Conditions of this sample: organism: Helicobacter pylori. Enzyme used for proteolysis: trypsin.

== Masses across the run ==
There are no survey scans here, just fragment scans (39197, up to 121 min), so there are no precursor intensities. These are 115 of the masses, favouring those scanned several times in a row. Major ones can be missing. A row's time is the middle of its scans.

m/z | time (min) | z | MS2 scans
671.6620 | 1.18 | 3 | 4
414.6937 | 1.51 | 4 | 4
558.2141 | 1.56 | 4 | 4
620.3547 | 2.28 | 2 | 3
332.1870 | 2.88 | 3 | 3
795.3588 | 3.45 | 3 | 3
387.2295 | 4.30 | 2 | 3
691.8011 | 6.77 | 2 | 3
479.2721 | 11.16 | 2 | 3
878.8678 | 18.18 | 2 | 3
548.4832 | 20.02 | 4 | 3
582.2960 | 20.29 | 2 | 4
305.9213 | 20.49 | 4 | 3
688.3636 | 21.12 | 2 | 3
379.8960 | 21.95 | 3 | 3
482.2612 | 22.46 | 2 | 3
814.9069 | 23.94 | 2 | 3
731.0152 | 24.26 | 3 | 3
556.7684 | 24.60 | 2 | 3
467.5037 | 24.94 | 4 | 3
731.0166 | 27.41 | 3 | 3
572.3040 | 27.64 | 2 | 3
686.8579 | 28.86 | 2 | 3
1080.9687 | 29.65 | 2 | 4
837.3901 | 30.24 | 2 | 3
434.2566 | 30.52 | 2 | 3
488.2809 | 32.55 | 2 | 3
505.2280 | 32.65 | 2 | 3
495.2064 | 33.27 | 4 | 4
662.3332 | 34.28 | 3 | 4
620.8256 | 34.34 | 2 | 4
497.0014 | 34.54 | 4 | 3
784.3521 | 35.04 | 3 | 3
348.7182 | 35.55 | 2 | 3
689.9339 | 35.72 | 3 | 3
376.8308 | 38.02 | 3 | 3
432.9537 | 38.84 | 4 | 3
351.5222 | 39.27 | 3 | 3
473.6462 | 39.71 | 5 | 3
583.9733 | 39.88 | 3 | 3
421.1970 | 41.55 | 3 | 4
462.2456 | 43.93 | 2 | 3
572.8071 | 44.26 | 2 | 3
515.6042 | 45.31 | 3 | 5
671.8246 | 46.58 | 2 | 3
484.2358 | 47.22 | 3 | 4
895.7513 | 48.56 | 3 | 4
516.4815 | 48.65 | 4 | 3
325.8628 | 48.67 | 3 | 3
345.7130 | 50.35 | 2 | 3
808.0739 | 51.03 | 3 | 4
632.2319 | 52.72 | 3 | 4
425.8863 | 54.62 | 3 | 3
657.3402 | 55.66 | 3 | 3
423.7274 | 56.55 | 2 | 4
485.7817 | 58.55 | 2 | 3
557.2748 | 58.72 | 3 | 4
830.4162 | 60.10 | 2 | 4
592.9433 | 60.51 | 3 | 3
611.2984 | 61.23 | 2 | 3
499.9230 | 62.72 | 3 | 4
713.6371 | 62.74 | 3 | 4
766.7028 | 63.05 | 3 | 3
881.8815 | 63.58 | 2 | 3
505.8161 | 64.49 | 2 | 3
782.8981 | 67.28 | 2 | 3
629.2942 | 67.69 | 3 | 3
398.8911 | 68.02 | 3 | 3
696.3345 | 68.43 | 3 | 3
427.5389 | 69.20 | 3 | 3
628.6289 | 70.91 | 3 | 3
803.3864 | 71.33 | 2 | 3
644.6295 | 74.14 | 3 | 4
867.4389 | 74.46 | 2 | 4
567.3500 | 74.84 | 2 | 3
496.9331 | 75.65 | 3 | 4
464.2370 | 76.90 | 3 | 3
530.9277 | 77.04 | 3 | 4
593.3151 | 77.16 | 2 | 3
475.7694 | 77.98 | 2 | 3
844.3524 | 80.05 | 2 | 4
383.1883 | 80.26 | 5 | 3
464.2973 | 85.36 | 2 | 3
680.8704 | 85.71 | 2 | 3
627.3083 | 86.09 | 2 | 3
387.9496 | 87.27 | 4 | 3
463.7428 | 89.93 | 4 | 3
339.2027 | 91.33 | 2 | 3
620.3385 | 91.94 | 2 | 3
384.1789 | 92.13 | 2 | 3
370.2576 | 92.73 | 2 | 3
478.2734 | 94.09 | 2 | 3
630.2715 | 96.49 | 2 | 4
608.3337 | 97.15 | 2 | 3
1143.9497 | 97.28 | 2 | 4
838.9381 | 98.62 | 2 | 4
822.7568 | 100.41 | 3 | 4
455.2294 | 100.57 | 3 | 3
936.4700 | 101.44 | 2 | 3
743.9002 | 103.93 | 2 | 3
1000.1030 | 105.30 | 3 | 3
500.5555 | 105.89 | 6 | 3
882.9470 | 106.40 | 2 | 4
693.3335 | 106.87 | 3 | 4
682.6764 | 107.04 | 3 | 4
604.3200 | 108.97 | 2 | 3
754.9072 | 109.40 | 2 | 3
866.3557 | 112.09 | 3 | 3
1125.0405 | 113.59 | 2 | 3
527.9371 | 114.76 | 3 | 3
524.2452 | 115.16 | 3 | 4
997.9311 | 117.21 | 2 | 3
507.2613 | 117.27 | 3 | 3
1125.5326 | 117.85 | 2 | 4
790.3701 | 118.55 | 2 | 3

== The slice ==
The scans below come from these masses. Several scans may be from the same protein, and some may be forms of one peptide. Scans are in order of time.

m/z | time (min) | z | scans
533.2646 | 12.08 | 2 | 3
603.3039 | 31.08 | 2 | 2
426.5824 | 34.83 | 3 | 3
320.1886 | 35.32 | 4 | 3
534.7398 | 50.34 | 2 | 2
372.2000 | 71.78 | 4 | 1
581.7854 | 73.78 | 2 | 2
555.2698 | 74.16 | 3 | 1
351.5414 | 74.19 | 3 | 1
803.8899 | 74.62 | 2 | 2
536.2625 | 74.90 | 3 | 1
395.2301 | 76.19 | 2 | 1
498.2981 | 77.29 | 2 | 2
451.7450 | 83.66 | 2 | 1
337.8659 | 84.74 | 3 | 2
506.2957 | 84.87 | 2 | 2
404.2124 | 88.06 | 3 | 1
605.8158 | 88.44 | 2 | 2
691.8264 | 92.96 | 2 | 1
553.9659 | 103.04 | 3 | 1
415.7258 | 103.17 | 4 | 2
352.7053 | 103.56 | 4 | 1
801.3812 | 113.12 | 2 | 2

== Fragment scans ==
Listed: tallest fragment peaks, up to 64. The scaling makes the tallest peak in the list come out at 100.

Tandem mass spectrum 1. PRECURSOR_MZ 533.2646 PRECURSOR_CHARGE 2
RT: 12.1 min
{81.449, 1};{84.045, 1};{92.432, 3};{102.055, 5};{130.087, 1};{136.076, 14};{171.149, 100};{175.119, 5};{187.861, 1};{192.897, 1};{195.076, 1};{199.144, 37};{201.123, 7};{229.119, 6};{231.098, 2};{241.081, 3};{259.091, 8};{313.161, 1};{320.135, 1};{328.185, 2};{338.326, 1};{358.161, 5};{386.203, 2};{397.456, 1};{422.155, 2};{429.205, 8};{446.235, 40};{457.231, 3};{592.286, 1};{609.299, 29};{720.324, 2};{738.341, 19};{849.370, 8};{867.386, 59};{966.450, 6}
Candidate: VVEEYPSSR (confidence 0.99)
Protein: UPF0323 lipoprotein HP_0232 (HP_0232, O25018) (or a close relative)
Fragment matches: a2 171.149, y7 867.386, y4 446.235, b2 199.144, y5 609.299, y6 738.341, imm Y 136.076, y4-NH3 429.205, EE internal 259.091, y7-H2O 849.370, VE-CO internal 201.123, VE internal 229.119, y8 966.450, VEE internal 358.161, y1 175.119, imm E 102.055, b4 457.231, EE-H2O internal 241.081, y6-H2O 720.324, EEY internal 422.155, EE-CO internal 231.098, b3 328.185, imm E-H2O 84.045

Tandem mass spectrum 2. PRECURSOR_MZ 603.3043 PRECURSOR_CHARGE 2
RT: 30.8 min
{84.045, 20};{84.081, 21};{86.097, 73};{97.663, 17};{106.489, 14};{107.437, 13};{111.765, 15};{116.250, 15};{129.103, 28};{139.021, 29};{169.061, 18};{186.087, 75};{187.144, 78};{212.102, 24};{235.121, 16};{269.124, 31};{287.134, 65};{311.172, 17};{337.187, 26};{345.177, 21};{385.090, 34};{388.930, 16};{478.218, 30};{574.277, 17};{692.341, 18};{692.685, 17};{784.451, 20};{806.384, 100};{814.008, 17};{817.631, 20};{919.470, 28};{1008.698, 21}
Candidate: ANTINTIDESK (confidence 0.99)
Protein: Flagellar biosynthesis protein FlaG (B0X69_05800, A0A0K9MXI0)
Fragment matches: y7 806.384, b2 186.087, imm L/I 86.097, b3 287.134, b3-H2O 269.124, y4 478.218, y1-H2O 129.103, y8 919.470, y3-H2O 345.177, imm K-NH3 84.081, imm E-H2O 84.045, b2-NH3 169.061, y6 692.341, y5-NH3 574.277

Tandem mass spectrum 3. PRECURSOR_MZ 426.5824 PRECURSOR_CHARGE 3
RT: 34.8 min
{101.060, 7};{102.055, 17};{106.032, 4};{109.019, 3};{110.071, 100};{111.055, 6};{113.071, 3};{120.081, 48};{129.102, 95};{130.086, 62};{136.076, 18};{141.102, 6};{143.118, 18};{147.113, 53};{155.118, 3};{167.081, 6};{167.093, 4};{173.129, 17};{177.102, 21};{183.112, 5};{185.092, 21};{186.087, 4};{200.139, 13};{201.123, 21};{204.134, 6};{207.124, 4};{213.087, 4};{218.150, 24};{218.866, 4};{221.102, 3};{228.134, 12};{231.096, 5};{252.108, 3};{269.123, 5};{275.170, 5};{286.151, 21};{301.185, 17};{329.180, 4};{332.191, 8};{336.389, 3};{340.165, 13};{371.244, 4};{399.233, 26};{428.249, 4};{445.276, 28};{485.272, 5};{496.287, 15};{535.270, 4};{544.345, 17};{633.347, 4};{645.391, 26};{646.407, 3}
Candidate: ERIPHTVLNAK (confidence 0.99)
Protein: Protein translocase subunit SecA (secA, O25475)
Fragment matches: imm H 110.071, y1-H2O 129.102, y1-NH3 130.086, y1 147.113, y4 445.276, y6 645.391, b3 399.233, y2 218.150, b2 286.151, y2-NH3 201.123, a1 102.055, y5 544.345, b4 496.287, y2-H2O 200.139, LN internal 228.134, y3 332.191, b2-NH3 269.123, y4-NH3 428.249, b5 633.347, NA internal 186.087

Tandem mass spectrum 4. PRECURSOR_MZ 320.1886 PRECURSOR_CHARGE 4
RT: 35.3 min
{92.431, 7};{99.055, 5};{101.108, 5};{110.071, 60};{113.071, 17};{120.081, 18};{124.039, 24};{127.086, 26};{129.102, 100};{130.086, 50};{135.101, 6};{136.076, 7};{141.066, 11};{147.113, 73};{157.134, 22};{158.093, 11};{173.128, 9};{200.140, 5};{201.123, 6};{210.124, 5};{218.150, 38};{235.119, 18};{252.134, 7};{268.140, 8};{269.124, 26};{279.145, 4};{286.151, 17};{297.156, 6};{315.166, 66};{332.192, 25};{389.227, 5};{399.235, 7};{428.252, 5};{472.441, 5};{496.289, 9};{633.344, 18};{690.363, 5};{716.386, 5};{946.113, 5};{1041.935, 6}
The same neutral mass as scan 3, at another charge and at about the same time. Recurring here: that scan's b2, b3, b4, b5, y1, y2 and y3.
Candidate: ERIPHTVLNAK (confidence 0.99)
Protein: Protein translocase subunit SecA (secA, O25475)
Fragment matches: y1-H2O 129.102, y1 147.113, y3-NH3 315.166, imm H 110.071, y1-NH3 130.086, y2 218.150, b2-NH3 269.124, y3 332.192, PH internal 235.119, b5 633.344, b2 286.151, b4 496.289, b2-H2O 268.140, b3 399.235, y2-NH3 201.123, y4-NH3 428.252, y2-H2O 200.140, b6-H2O 716.386, imm K 101.108

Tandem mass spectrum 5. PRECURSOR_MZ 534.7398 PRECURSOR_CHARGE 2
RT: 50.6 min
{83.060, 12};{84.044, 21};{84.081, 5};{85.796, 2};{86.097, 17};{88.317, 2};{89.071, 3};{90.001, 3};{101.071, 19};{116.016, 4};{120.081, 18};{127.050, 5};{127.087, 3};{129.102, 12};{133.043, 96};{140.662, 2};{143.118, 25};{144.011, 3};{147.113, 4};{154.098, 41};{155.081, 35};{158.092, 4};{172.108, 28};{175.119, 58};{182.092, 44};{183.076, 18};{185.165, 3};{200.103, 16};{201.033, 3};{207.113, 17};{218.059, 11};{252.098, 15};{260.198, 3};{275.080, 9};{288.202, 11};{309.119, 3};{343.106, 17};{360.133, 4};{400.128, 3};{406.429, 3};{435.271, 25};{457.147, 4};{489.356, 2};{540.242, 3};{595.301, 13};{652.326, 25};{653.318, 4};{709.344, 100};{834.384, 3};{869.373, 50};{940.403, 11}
Candidate: QAC[+57.0215]GGC[+57.0215]FIR (confidence 0.99)
Protein: C4-type zinc ribbon domain-containing protein (HGK51_04675, A0ABD7CCL2)
Fragment matches: y6 709.344, imm C(cam) 133.043, y1 175.119, y7 869.373, b2-H2O 182.092, a2 172.108, y5 652.326, y3 435.271, imm Q-NH3 84.044, a1 101.071, imm F 120.081, b2-NH3 183.076, imm L/I 86.097, b3-NH3 343.106, b2 200.103, y4 595.301, y8 940.403, y2 288.202, C[+57.0215]G internal 218.059, C[+57.0215]GG internal 275.080, b3 360.133, y1-NH3 158.092, b5-NH3 457.147, b4-NH3 400.128

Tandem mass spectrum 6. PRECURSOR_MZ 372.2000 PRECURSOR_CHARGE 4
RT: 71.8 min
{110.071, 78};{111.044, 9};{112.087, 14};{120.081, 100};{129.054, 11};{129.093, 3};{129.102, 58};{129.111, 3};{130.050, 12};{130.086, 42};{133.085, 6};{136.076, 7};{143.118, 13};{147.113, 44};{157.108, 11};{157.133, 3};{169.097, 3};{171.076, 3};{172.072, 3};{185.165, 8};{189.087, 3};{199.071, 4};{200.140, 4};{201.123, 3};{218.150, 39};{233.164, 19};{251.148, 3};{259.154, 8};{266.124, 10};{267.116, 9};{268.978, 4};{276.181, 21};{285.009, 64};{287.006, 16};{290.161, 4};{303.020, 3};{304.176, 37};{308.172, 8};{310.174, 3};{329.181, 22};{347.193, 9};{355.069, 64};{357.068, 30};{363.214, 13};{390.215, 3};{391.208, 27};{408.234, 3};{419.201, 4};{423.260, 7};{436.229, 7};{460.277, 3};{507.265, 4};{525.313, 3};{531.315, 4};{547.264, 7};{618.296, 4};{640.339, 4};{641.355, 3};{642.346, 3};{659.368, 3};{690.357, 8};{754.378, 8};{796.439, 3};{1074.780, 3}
Candidate: RFSEGLHQALEAK (confidence 0.99)
Protein: Protein translocase subunit SecA (secA, O25475)
Fragment matches: imm F 120.081, imm H 110.071, y1-H2O 129.102, y1 147.113, y1-NH3 130.086, y2 218.150, b2 304.176, b3 391.208, y3-H2O 329.181, a2 276.181, imm R-NH3 112.087, a3 363.214, HQ internal 266.124, y3 347.193, b6 690.357, GLH internal 308.172, GLHQ internal 436.229, y2-H2O 200.140, y5 531.315, y6-NH3 642.346, a1 129.111, y6 659.368, y2-NH3 201.123, y6-H2O 641.355, LH internal 251.148, y4 460.277

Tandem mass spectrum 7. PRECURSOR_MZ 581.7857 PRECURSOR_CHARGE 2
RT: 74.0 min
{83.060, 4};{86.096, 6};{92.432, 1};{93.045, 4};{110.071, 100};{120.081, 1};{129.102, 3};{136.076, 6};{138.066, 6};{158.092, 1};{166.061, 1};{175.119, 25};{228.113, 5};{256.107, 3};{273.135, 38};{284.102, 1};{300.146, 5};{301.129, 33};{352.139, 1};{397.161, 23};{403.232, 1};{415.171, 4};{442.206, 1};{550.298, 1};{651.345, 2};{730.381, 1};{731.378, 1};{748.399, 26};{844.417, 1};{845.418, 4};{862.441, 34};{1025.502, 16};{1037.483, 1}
Candidate: HYNPTFIDR (confidence 0.99)
Protein: UDP-N-acetylmuramate--L-alanine ligase (murC, Q9ZLL2)
Fragment matches: imm H 110.071, a2 273.135, y7 862.441, b2 301.129, y6 748.399, y1 175.119, b3-H2O 397.161, y8 1025.502, imm Y 136.076, imm L/I 86.096, y7-NH3 845.418, b3 415.171, y5 651.345, y6-NH3 731.378, y4 550.298, y6-H2O 730.381, imm F 120.081, y3 403.232, y1-NH3 158.092

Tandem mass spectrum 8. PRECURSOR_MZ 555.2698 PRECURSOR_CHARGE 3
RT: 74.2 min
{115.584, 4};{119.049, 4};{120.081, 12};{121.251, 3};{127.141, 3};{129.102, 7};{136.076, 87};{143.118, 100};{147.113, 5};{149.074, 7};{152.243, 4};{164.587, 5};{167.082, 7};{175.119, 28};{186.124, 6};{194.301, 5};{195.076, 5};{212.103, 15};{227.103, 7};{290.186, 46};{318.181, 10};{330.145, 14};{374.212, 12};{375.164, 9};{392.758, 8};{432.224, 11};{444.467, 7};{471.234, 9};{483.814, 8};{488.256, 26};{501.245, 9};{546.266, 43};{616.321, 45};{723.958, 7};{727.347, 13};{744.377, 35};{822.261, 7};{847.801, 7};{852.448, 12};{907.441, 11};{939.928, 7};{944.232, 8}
Candidate: [+57.0215]-LFNNPNYQQNAQR (confidence 0.75)
Protein: UPF0323 lipoprotein HP_0232 (HP_0232, O25018) (or a close relative), if the peptide is right
Fragment matches: a1 143.118, imm Y 136.076, a2 290.186, y5 616.321, b4 546.266, y6 744.377, y1 175.119, y4 488.256, NP internal 212.103, y6-NH3 727.347, imm F 120.081, y3 374.212, b3 432.224, y7 907.441, b2 318.181, PNY internal 375.164, y4-NH3 471.234

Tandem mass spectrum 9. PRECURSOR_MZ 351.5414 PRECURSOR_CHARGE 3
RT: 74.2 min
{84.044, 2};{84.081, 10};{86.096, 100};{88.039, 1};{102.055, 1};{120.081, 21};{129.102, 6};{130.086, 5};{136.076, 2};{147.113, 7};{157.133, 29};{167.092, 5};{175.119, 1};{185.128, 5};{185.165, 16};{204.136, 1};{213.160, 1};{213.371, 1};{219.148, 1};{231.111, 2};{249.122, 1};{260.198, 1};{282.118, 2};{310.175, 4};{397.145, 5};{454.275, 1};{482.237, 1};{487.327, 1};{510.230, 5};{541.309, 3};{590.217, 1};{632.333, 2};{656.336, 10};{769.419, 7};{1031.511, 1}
Candidate: AIVLDSH[+57.0215]LK (confidence 0.90)
Protein: Large ribosomal subunit protein uL4 (rplD, P56032)
Fragment matches: imm L/I 86.096, a2 157.133, IV-CO internal 185.165, y5 656.336, imm K-NH3 84.081, y6 769.419, y1 147.113, y1-H2O 129.102, y1-NH3 130.086, DSH[+57.0215] internal 397.145, b2 185.128, LDSH[+57.0215] internal 510.230, y4 541.309, SH[+57.0215] internal 282.118, IV internal 213.160, y2 260.198, imm D 88.039, y3 454.275

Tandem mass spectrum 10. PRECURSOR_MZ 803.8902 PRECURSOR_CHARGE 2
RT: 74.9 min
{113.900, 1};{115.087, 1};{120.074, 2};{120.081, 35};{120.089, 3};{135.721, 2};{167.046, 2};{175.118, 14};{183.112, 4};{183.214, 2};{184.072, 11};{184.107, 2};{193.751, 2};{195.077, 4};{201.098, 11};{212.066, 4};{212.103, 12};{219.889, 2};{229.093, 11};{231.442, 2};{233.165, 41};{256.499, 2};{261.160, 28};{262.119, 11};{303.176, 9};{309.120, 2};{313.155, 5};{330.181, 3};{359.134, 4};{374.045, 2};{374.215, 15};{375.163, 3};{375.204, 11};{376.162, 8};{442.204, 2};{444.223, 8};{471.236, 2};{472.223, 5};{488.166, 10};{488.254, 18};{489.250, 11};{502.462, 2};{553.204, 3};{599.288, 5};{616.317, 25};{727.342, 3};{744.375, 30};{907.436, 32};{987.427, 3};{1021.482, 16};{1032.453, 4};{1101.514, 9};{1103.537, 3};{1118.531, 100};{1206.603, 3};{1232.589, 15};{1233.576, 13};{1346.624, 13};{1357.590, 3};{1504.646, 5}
Candidate: LFNNPNYQQNAQR (confidence 0.99)
Protein: UPF0323 lipoprotein HP_0232 (HP_0232, O25018) (or a close relative)
Fragment matches: y9 1118.531, a2 233.165, imm F 120.081, y7 907.436, y6 744.375, b2 261.160, y5 616.317, y4 488.254, y8 1021.482, y10 1232.589, y3 374.215, y1 175.118, b10 1233.576, y11 1346.624, NP internal 212.103, FN internal 262.119, NN internal 229.093, NN-CO internal 201.098, b4 489.250, b3 375.204, y2 303.176, b9-H2O 1101.514, FNN internal 376.162, y5-NH3 599.288, b4-NH3 472.223, y6-NH3 727.342, b4-H2O 471.236, QQNA internal 442.204, NP-CO internal 184.107

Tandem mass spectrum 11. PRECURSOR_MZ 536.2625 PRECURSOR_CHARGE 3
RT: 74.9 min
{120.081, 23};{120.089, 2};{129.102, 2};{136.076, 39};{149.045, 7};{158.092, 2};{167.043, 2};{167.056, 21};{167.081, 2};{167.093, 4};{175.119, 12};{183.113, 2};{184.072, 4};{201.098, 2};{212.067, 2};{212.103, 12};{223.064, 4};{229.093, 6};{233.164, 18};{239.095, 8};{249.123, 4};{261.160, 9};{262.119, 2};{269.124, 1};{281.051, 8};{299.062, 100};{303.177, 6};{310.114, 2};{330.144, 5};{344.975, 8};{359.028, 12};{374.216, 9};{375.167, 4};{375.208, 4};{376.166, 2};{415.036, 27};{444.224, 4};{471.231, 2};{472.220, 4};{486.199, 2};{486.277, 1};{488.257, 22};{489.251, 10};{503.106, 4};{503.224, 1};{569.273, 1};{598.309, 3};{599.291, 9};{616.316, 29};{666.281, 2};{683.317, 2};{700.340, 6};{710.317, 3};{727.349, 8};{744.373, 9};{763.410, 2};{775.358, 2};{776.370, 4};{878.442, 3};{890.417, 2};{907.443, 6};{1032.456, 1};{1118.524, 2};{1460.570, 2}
Same neutral mass as scan 10, in a different charge state and at about the same time. The peaks in common include that scan's y1, y2, y3, y4, y5, y6, y7 and y9.
Candidate: LFNNPNYQQNAQR (confidence 0.99)
Protein: UPF0323 lipoprotein HP_0232 (HP_0232, O25018) (or a close relative)
Fragment matches: imm Y 136.076, y5 616.316, imm F 120.081, y4 488.257, a2 233.164, y1 175.119, NP internal 212.103, b4 489.251, y3 374.216, y6 744.373, b2 261.160, y5-NH3 599.291, y6-NH3 727.349, NN internal 229.093, y7 907.443, b6 700.340, y2 303.177, b4-NH3 472.220, PNY internal 375.167, NN-CO internal 201.098, y7-NH3 890.417, FN internal 262.119, b6-NH3 683.317, b4-H2O 471.231, y1-NH3 158.092, y9 1118.524, b5-NH3 569.273, PNYQ internal 503.224

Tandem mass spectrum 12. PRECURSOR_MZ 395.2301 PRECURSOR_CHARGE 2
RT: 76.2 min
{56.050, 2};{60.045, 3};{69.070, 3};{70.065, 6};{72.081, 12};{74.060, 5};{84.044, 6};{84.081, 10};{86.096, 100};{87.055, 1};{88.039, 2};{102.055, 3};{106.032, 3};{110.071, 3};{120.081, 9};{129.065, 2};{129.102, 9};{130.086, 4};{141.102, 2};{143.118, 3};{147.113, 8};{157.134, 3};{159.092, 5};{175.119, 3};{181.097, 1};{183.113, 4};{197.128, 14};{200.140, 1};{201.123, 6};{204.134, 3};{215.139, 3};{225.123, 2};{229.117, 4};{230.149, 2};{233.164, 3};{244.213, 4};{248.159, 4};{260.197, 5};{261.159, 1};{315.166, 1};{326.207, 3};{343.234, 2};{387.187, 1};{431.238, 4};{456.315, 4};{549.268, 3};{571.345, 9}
Candidate: no confident match

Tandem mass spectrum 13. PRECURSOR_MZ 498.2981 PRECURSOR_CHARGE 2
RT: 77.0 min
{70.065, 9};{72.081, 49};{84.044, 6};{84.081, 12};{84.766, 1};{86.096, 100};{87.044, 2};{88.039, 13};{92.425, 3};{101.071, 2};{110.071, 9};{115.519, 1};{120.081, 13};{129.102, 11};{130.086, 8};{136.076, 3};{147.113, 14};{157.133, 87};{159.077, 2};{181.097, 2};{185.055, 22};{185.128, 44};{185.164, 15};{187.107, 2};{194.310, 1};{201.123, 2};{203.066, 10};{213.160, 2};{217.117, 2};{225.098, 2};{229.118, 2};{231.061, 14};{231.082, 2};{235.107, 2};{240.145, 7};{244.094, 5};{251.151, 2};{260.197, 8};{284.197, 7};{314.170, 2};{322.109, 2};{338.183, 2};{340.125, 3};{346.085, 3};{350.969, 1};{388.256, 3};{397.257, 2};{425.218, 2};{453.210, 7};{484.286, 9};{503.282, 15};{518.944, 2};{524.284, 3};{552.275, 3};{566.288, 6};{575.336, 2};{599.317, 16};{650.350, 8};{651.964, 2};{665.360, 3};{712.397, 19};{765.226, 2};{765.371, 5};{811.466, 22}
Compared with scan 9, the neutral mass is about 57.02 Da lighter. Recurring here: that scan's b2, y1 and y2. Shifted by that mass: scan 9's y3 to 397.257, y4 to 484.286, y5 to 599.317, y6 to 712.397.
Candidate: AIVLDSHLK (confidence 0.99)
Protein: Large ribosomal subunit protein uL4 (rplD, P56032)
Fragment matches: imm L/I 86.096, a2 157.133, imm V 72.081, b2 185.128, y7 811.466, DS-H2O internal 185.055, y6 712.397, y5 599.317, IV-CO internal 185.164, y1 147.113, imm D 88.039, imm K-NH3 84.081, y1-H2O 129.102, DS internal 203.066, imm H 110.071, y4 484.286, y2 260.197, y1-NH3 130.086, LDSH internal 453.210, b3 284.197, DSH internal 340.125, SHL internal 338.183, HL internal 251.151, y3 397.257, IV internal 213.160, LD-CO internal 201.123, SH internal 225.098, LD internal 229.118

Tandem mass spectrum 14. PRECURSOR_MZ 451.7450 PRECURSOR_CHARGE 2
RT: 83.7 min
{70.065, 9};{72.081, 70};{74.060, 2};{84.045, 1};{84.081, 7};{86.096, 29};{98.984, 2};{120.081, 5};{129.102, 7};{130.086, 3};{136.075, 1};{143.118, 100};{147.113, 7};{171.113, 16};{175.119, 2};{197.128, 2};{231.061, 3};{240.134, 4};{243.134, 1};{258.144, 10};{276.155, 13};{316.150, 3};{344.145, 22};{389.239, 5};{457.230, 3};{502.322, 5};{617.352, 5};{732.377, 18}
Candidate: AVDDLIEK (confidence 0.99)
Protein: ABC transporter substrate-binding protein (EC547_04330, A0AB37UZZ7)
Fragment matches: a2 143.118, imm V 72.081, imm L/I 86.096, DDL internal 344.145, y6 732.377, b2 171.113, y2 276.155, a3 258.144, y1 147.113, y1-H2O 129.102, imm K-NH3 84.081, y4 502.322, y3 389.239, y5 617.352, y1-NH3 130.086, DD internal 231.061, DDLI internal 457.230, imm E-H2O 84.045, IE internal 243.134

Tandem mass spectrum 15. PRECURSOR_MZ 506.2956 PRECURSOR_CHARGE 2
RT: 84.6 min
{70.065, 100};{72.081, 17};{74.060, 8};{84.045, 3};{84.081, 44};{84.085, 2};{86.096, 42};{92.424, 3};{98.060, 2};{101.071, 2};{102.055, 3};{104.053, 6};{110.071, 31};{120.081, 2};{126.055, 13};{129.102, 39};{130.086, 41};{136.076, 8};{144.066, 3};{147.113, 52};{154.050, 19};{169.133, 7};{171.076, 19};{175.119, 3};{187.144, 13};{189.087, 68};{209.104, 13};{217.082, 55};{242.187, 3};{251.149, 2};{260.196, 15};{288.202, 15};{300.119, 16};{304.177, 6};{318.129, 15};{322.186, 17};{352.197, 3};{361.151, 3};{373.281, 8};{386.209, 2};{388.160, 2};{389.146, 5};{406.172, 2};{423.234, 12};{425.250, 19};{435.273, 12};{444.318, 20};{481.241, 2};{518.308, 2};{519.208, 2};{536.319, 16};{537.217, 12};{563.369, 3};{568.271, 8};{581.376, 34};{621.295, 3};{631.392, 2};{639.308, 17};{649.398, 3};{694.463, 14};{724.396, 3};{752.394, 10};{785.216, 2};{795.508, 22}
Candidate: SETLHALLK (confidence 0.99)
Protein: Protein translocase subunit SecA (secA, O25475)
Fragment matches: a2 189.087, b2 217.082, y1 147.113, imm K-NH3 84.081, imm L/I 86.096, y1-NH3 130.086, y1-H2O 129.102, y5 581.376, imm H 110.071, y7 795.508, y4 444.318, LHA internal 322.186, b6 639.308, b3-H2O 300.119, b3 318.129, y2 260.196, y6 694.463, HA internal 209.104, LHAL internal 435.273, TLHA internal 423.234, b7 752.394, b5 568.271, y3 373.281, imm T 74.060, a7 724.396, imm E 102.055, imm E-H2O 84.045, b6-H2O 621.295, y2-H2O 242.187, TLH internal 352.197, LH internal 251.149, ETLH internal 481.241

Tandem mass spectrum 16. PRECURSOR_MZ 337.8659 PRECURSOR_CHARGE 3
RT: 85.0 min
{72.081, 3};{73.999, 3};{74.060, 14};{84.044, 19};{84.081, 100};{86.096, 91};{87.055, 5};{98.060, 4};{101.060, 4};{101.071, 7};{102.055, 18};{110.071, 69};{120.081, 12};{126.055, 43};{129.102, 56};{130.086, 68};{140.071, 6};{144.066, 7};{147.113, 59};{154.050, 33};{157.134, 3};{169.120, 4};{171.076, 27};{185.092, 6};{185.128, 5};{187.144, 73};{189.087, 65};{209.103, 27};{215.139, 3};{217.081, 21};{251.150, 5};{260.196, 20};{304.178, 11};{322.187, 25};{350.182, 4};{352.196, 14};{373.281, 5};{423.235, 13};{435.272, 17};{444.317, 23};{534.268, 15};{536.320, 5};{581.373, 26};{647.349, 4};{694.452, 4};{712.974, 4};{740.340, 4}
The same neutral mass as scan 15, at another charge and at about the same time. Shared peaks include that scan's b2, y1, y2, y3, y4, y5 and y6.
Candidate: SETLHALLK (confidence 0.99)
Protein: Protein translocase subunit SecA (secA, O25475)
Fragment matches: imm K-NH3 84.081, imm L/I 86.096, y3++ 187.144, imm H 110.071, y1-NH3 130.086, a2 189.087, y1 147.113, y1-H2O 129.102, HA internal 209.103, y5 581.373, LHA internal 322.187, y4 444.317, b2 217.081, y2 260.196, imm E-H2O 84.044, imm E 102.055, LHAL internal 435.272, TLH internal 352.196, y1++ 74.060, TLHA internal 423.235, AL internal 185.128, LH internal 251.150, y3 373.281, y6 694.452, TL internal 215.139, AL-CO internal 157.134

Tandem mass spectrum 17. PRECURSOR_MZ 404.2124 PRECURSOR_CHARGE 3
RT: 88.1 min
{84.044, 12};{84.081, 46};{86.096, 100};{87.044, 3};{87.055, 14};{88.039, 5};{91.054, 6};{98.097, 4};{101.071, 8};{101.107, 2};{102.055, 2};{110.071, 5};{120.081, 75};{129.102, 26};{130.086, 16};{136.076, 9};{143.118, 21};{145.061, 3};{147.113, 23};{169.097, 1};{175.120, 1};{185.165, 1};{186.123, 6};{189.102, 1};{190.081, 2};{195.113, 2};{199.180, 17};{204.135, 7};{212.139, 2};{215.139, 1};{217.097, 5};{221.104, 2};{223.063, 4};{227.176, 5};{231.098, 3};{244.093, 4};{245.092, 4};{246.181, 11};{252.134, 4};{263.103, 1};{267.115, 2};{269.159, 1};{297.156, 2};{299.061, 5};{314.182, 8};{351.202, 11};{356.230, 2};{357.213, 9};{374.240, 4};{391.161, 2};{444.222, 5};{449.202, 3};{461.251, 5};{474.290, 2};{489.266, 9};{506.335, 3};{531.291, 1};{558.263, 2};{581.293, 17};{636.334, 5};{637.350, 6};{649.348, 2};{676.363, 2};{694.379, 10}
Candidate: KGQFNFDQVK (confidence 0.99)
Protein: a variant or close relative of ABC transporter substrate-binding protein (EC547_04330, A0AB37UZZ7)
Fragment matches: imm F 120.081, imm K-NH3 84.081, y1-H2O 129.102, y1 147.113, y1-NH3 130.086, imm N 87.055, imm Q-NH3 84.044, y2 246.181, y3-NH3 357.213, y4 489.266, b3 314.182, imm Q 101.071, b2 186.123, b4-NH3 444.222, imm D 88.039, y5 636.334, b4 461.251, y3 374.240, FDQ internal 391.161, b3-NH3 297.156, b5-NH3 558.263, a1 101.107, y3-H2O 356.230, b2-NH3 169.097

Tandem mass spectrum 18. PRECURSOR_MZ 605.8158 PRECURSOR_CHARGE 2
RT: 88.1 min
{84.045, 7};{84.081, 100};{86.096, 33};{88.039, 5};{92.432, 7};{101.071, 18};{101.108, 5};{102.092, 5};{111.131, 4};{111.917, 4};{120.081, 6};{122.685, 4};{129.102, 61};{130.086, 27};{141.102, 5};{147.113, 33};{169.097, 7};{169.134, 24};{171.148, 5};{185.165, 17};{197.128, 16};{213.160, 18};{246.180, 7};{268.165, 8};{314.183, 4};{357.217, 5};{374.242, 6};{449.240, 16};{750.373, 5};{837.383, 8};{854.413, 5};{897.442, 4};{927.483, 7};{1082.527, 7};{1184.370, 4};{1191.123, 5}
Same neutral mass as scan 17, at another charge and at about the same time. The peaks in common include that scan's b3, y1, y2 and y3.
Candidate: KGQFNFDQVK (confidence 0.99)
Protein: a variant or close relative of ABC transporter substrate-binding protein (EC547_04330, A0AB37UZZ7)
Fragment matches: imm K-NH3 84.081, y1-H2O 129.102, y1 147.113, y1-NH3 130.086, imm Q 101.071, b7 837.383, imm Q-NH3 84.045, b2-NH3 169.097, y2 246.180, y9 1082.527, y3 374.242, imm F 120.081, y6 750.373, a1 101.108, y3-NH3 357.217, imm D 88.039, b3 314.183, y7 897.442

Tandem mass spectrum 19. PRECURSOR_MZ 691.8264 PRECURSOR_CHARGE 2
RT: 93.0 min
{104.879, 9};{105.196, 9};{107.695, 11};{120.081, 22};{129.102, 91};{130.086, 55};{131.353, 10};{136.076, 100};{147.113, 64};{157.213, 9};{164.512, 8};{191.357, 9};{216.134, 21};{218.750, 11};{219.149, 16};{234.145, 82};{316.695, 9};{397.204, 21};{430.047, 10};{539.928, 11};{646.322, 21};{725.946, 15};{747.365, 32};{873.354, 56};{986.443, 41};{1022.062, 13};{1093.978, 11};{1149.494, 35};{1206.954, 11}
Candidate: DDDERLEIYSK (confidence 0.90)
Protein: Protein translocase subunit SecA (secA, O25475)
Fragment matches: imm Y 136.076, y1-H2O 129.102, y2 234.145, y1 147.113, b7 873.354, y1-NH3 130.086, b8 986.443, b9 1149.494, y3 397.204, y2-H2O 216.134

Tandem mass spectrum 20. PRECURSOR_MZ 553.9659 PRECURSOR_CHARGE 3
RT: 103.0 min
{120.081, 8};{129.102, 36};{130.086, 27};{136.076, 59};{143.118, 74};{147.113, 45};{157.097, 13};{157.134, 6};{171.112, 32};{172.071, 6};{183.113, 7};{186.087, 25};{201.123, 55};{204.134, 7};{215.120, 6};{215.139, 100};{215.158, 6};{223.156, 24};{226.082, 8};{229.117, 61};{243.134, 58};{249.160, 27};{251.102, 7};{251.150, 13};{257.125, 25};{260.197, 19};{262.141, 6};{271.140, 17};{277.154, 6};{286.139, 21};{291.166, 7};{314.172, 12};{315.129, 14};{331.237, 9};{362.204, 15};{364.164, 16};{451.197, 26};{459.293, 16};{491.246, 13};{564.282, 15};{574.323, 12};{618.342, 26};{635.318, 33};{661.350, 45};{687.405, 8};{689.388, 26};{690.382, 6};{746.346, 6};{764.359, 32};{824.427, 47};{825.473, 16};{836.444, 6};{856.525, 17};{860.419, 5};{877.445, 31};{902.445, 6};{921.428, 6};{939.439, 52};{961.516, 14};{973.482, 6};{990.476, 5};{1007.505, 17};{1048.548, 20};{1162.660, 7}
Candidate: IENAALSHHLDQALK (confidence 0.99)
Protein: Protein translocase subunit SecA (secA, O25475)
Fragment matches: a2 215.139, b2 243.134, y1 147.113, y1-H2O 129.102, y1-NH3 130.086, NAA internal 257.125, y9 1048.548, y2 260.197, y4 459.293, y8 961.516, ENA internal 315.129, y5 574.323, y3 331.237, y6 687.405, b9 973.482

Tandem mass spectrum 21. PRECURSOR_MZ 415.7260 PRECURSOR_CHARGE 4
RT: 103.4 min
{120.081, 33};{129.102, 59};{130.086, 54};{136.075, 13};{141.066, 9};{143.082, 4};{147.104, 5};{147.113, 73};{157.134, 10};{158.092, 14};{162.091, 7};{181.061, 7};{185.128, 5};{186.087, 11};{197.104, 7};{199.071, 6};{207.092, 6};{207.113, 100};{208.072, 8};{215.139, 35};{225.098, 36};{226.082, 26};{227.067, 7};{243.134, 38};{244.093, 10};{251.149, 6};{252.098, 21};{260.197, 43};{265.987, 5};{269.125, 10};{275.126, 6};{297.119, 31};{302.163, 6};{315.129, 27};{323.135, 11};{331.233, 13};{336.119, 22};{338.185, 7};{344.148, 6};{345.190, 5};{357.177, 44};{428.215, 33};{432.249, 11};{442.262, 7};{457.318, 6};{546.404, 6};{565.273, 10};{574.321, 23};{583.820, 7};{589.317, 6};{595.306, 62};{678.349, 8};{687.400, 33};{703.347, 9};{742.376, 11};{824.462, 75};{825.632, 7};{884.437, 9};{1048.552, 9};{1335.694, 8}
The same neutral mass as scan 20, in a different charge state and at about the same time. Shared peaks include scan 20's b2, y1, y2, y3, y5, y6 and y9.
Candidate: IENAALSHHLDQALK (confidence 0.99)
Protein: Protein translocase subunit SecA (secA, O25475)
Fragment matches: y7 824.462, y1 147.113, b6-NH3 595.306, y1-H2O 129.102, y1-NH3 130.086, b3 357.177, y2 260.197, b2 243.134, SH internal 225.098, a2 215.139, b4 428.215, y6 687.400, ENA-H2O internal 297.119, ENA internal 315.129, EN-H2O internal 226.082, y5 574.321, NA-CO internal 158.092, y3 331.233, NA internal 186.087, AL-CO internal 157.134, EN internal 244.093, y9 1048.552, LSH internal 338.185, SH-CO internal 197.104, y4-NH3 442.262, HL internal 251.149, HH internal 275.126, AL internal 185.128, AA internal 143.082

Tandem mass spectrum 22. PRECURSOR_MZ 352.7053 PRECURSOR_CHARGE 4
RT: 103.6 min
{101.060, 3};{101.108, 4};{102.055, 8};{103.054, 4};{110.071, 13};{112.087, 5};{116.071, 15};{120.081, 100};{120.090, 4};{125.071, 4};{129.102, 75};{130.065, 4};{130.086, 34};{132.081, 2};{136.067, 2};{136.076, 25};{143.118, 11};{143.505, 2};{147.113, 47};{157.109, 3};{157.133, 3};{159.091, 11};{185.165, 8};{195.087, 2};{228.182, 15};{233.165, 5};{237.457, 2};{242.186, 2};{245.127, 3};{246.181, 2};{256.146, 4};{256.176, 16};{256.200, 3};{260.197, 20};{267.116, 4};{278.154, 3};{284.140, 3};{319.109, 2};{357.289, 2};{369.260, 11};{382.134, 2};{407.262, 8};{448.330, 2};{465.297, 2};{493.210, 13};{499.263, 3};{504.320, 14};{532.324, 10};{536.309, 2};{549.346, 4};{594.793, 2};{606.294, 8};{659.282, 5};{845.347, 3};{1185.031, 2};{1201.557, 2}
Candidate: RVIYKEDPFLK (confidence 0.99)
Protein: UDP-N-acetylmuramate--L-alanine ligase (murC, Q9ZLL2)
Fragment matches: b2-NH3++ 120.081, y1-H2O 129.102, y1 147.113, y1-NH3 130.086, imm Y 136.076, y2 260.197, b2 256.176, a2 228.182, y4 504.320, b3 369.260, b4 532.324, imm E 102.055, y3 407.262, imm R-NH3 112.087, imm K 101.108, PF internal 245.127, y2-H2O 242.186

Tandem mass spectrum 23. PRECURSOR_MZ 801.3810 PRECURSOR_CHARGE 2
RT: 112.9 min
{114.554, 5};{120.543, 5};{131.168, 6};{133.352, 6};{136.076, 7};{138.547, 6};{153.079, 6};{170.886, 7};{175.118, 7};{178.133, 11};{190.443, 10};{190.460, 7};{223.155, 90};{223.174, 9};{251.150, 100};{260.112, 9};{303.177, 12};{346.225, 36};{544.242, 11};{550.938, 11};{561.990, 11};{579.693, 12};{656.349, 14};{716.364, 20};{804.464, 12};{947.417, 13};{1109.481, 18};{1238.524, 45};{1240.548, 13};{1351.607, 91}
Candidate: HLLEYDDVANEQR (confidence 0.99)
Protein: Protein translocase subunit SecA (secA, O25475)
Fragment matches: b2 251.150, y11 1351.607, a2 223.155, y10 1238.524, b3-H2O 346.225, y6 716.364, y9 1109.481, y2 303.177, y1 175.118, imm Y 136.076

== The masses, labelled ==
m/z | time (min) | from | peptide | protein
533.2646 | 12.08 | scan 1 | VVEEYPSSR | HP_0232 (or a close relative)
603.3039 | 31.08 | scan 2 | ANTINTIDESK | Flagellar biosynthesis protein FlaG (A0A0K9MXI0)
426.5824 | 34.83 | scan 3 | ERIPHTVLNAK | secA
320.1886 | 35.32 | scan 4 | ERIPHTVLNAK | secA
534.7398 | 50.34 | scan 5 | QAC[+57.0215]GGC[+57.0215]FIR | C4-type zinc ribbon domain-containing protein (A0ABD7CCL2)
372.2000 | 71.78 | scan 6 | RFSEGLHQALEAK | secA
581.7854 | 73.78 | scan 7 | HYNPTFIDR | murC
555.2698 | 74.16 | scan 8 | [+57.0215]-LFNNPNYQQNAQR (uncertain) | HP_0232 (or a close relative), if the peptide is right
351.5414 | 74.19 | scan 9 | AIVLDSH[+57.0215]LK | rplD
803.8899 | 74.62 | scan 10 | LFNNPNYQQNAQR | HP_0232 (or a close relative)
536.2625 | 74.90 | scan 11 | LFNNPNYQQNAQR | HP_0232 (or a close relative)
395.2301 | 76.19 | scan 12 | not assigned | -
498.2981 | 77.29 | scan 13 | AIVLDSHLK | rplD
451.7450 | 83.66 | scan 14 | AVDDLIEK | ABC transporter substrate-binding protein (A0AB37UZZ7)
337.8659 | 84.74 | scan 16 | SETLHALLK | secA
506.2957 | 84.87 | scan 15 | SETLHALLK | secA
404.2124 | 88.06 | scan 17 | KGQFNFDQVK | a variant or close relative of ABC transporter substrate-binding protein (A0AB37UZZ7)
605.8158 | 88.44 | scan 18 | KGQFNFDQVK | a variant or close relative of ABC transporter substrate-binding protein (A0AB37UZZ7)
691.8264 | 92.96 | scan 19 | DDDERLEIYSK | secA
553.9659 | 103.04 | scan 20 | IENAALSHHLDQALK | secA
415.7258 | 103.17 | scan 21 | IENAALSHHLDQALK | secA
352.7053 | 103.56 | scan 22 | RVIYKEDPFLK | murC
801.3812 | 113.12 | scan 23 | HLLEYDDVANEQR | secA

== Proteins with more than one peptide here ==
- Scans 1, 10 and 11: 2 peptides of UPF0323 lipoprotein HP_0232 (HP_0232, O25018). These scans cover residues 64-72 and 147-159 of its 215 residues. Each could also come from a close relative. Scan 8 may belong here too.
- Scans 3, 4, 6, 15, 16, 19, 20, 21 and 23: 6 peptides of Protein translocase subunit SecA (secA, O25475). These scans cover residues 169-179, 290-304, 337-349, 451-459, 461-471 and 604-616 of its 865 residues.
- Scans 7 and 22: 2 peptides of UDP-N-acetylmuramate--L-alanine ligase (murC, Q9ZLL2). These scans cover residues 215-225 and 400-408 of its 449 residues.
- Scans 14, 17 and 18: 2 peptides of ABC transporter substrate-binding protein (EC547_04330, A0AB37UZZ7) or of its close relatives.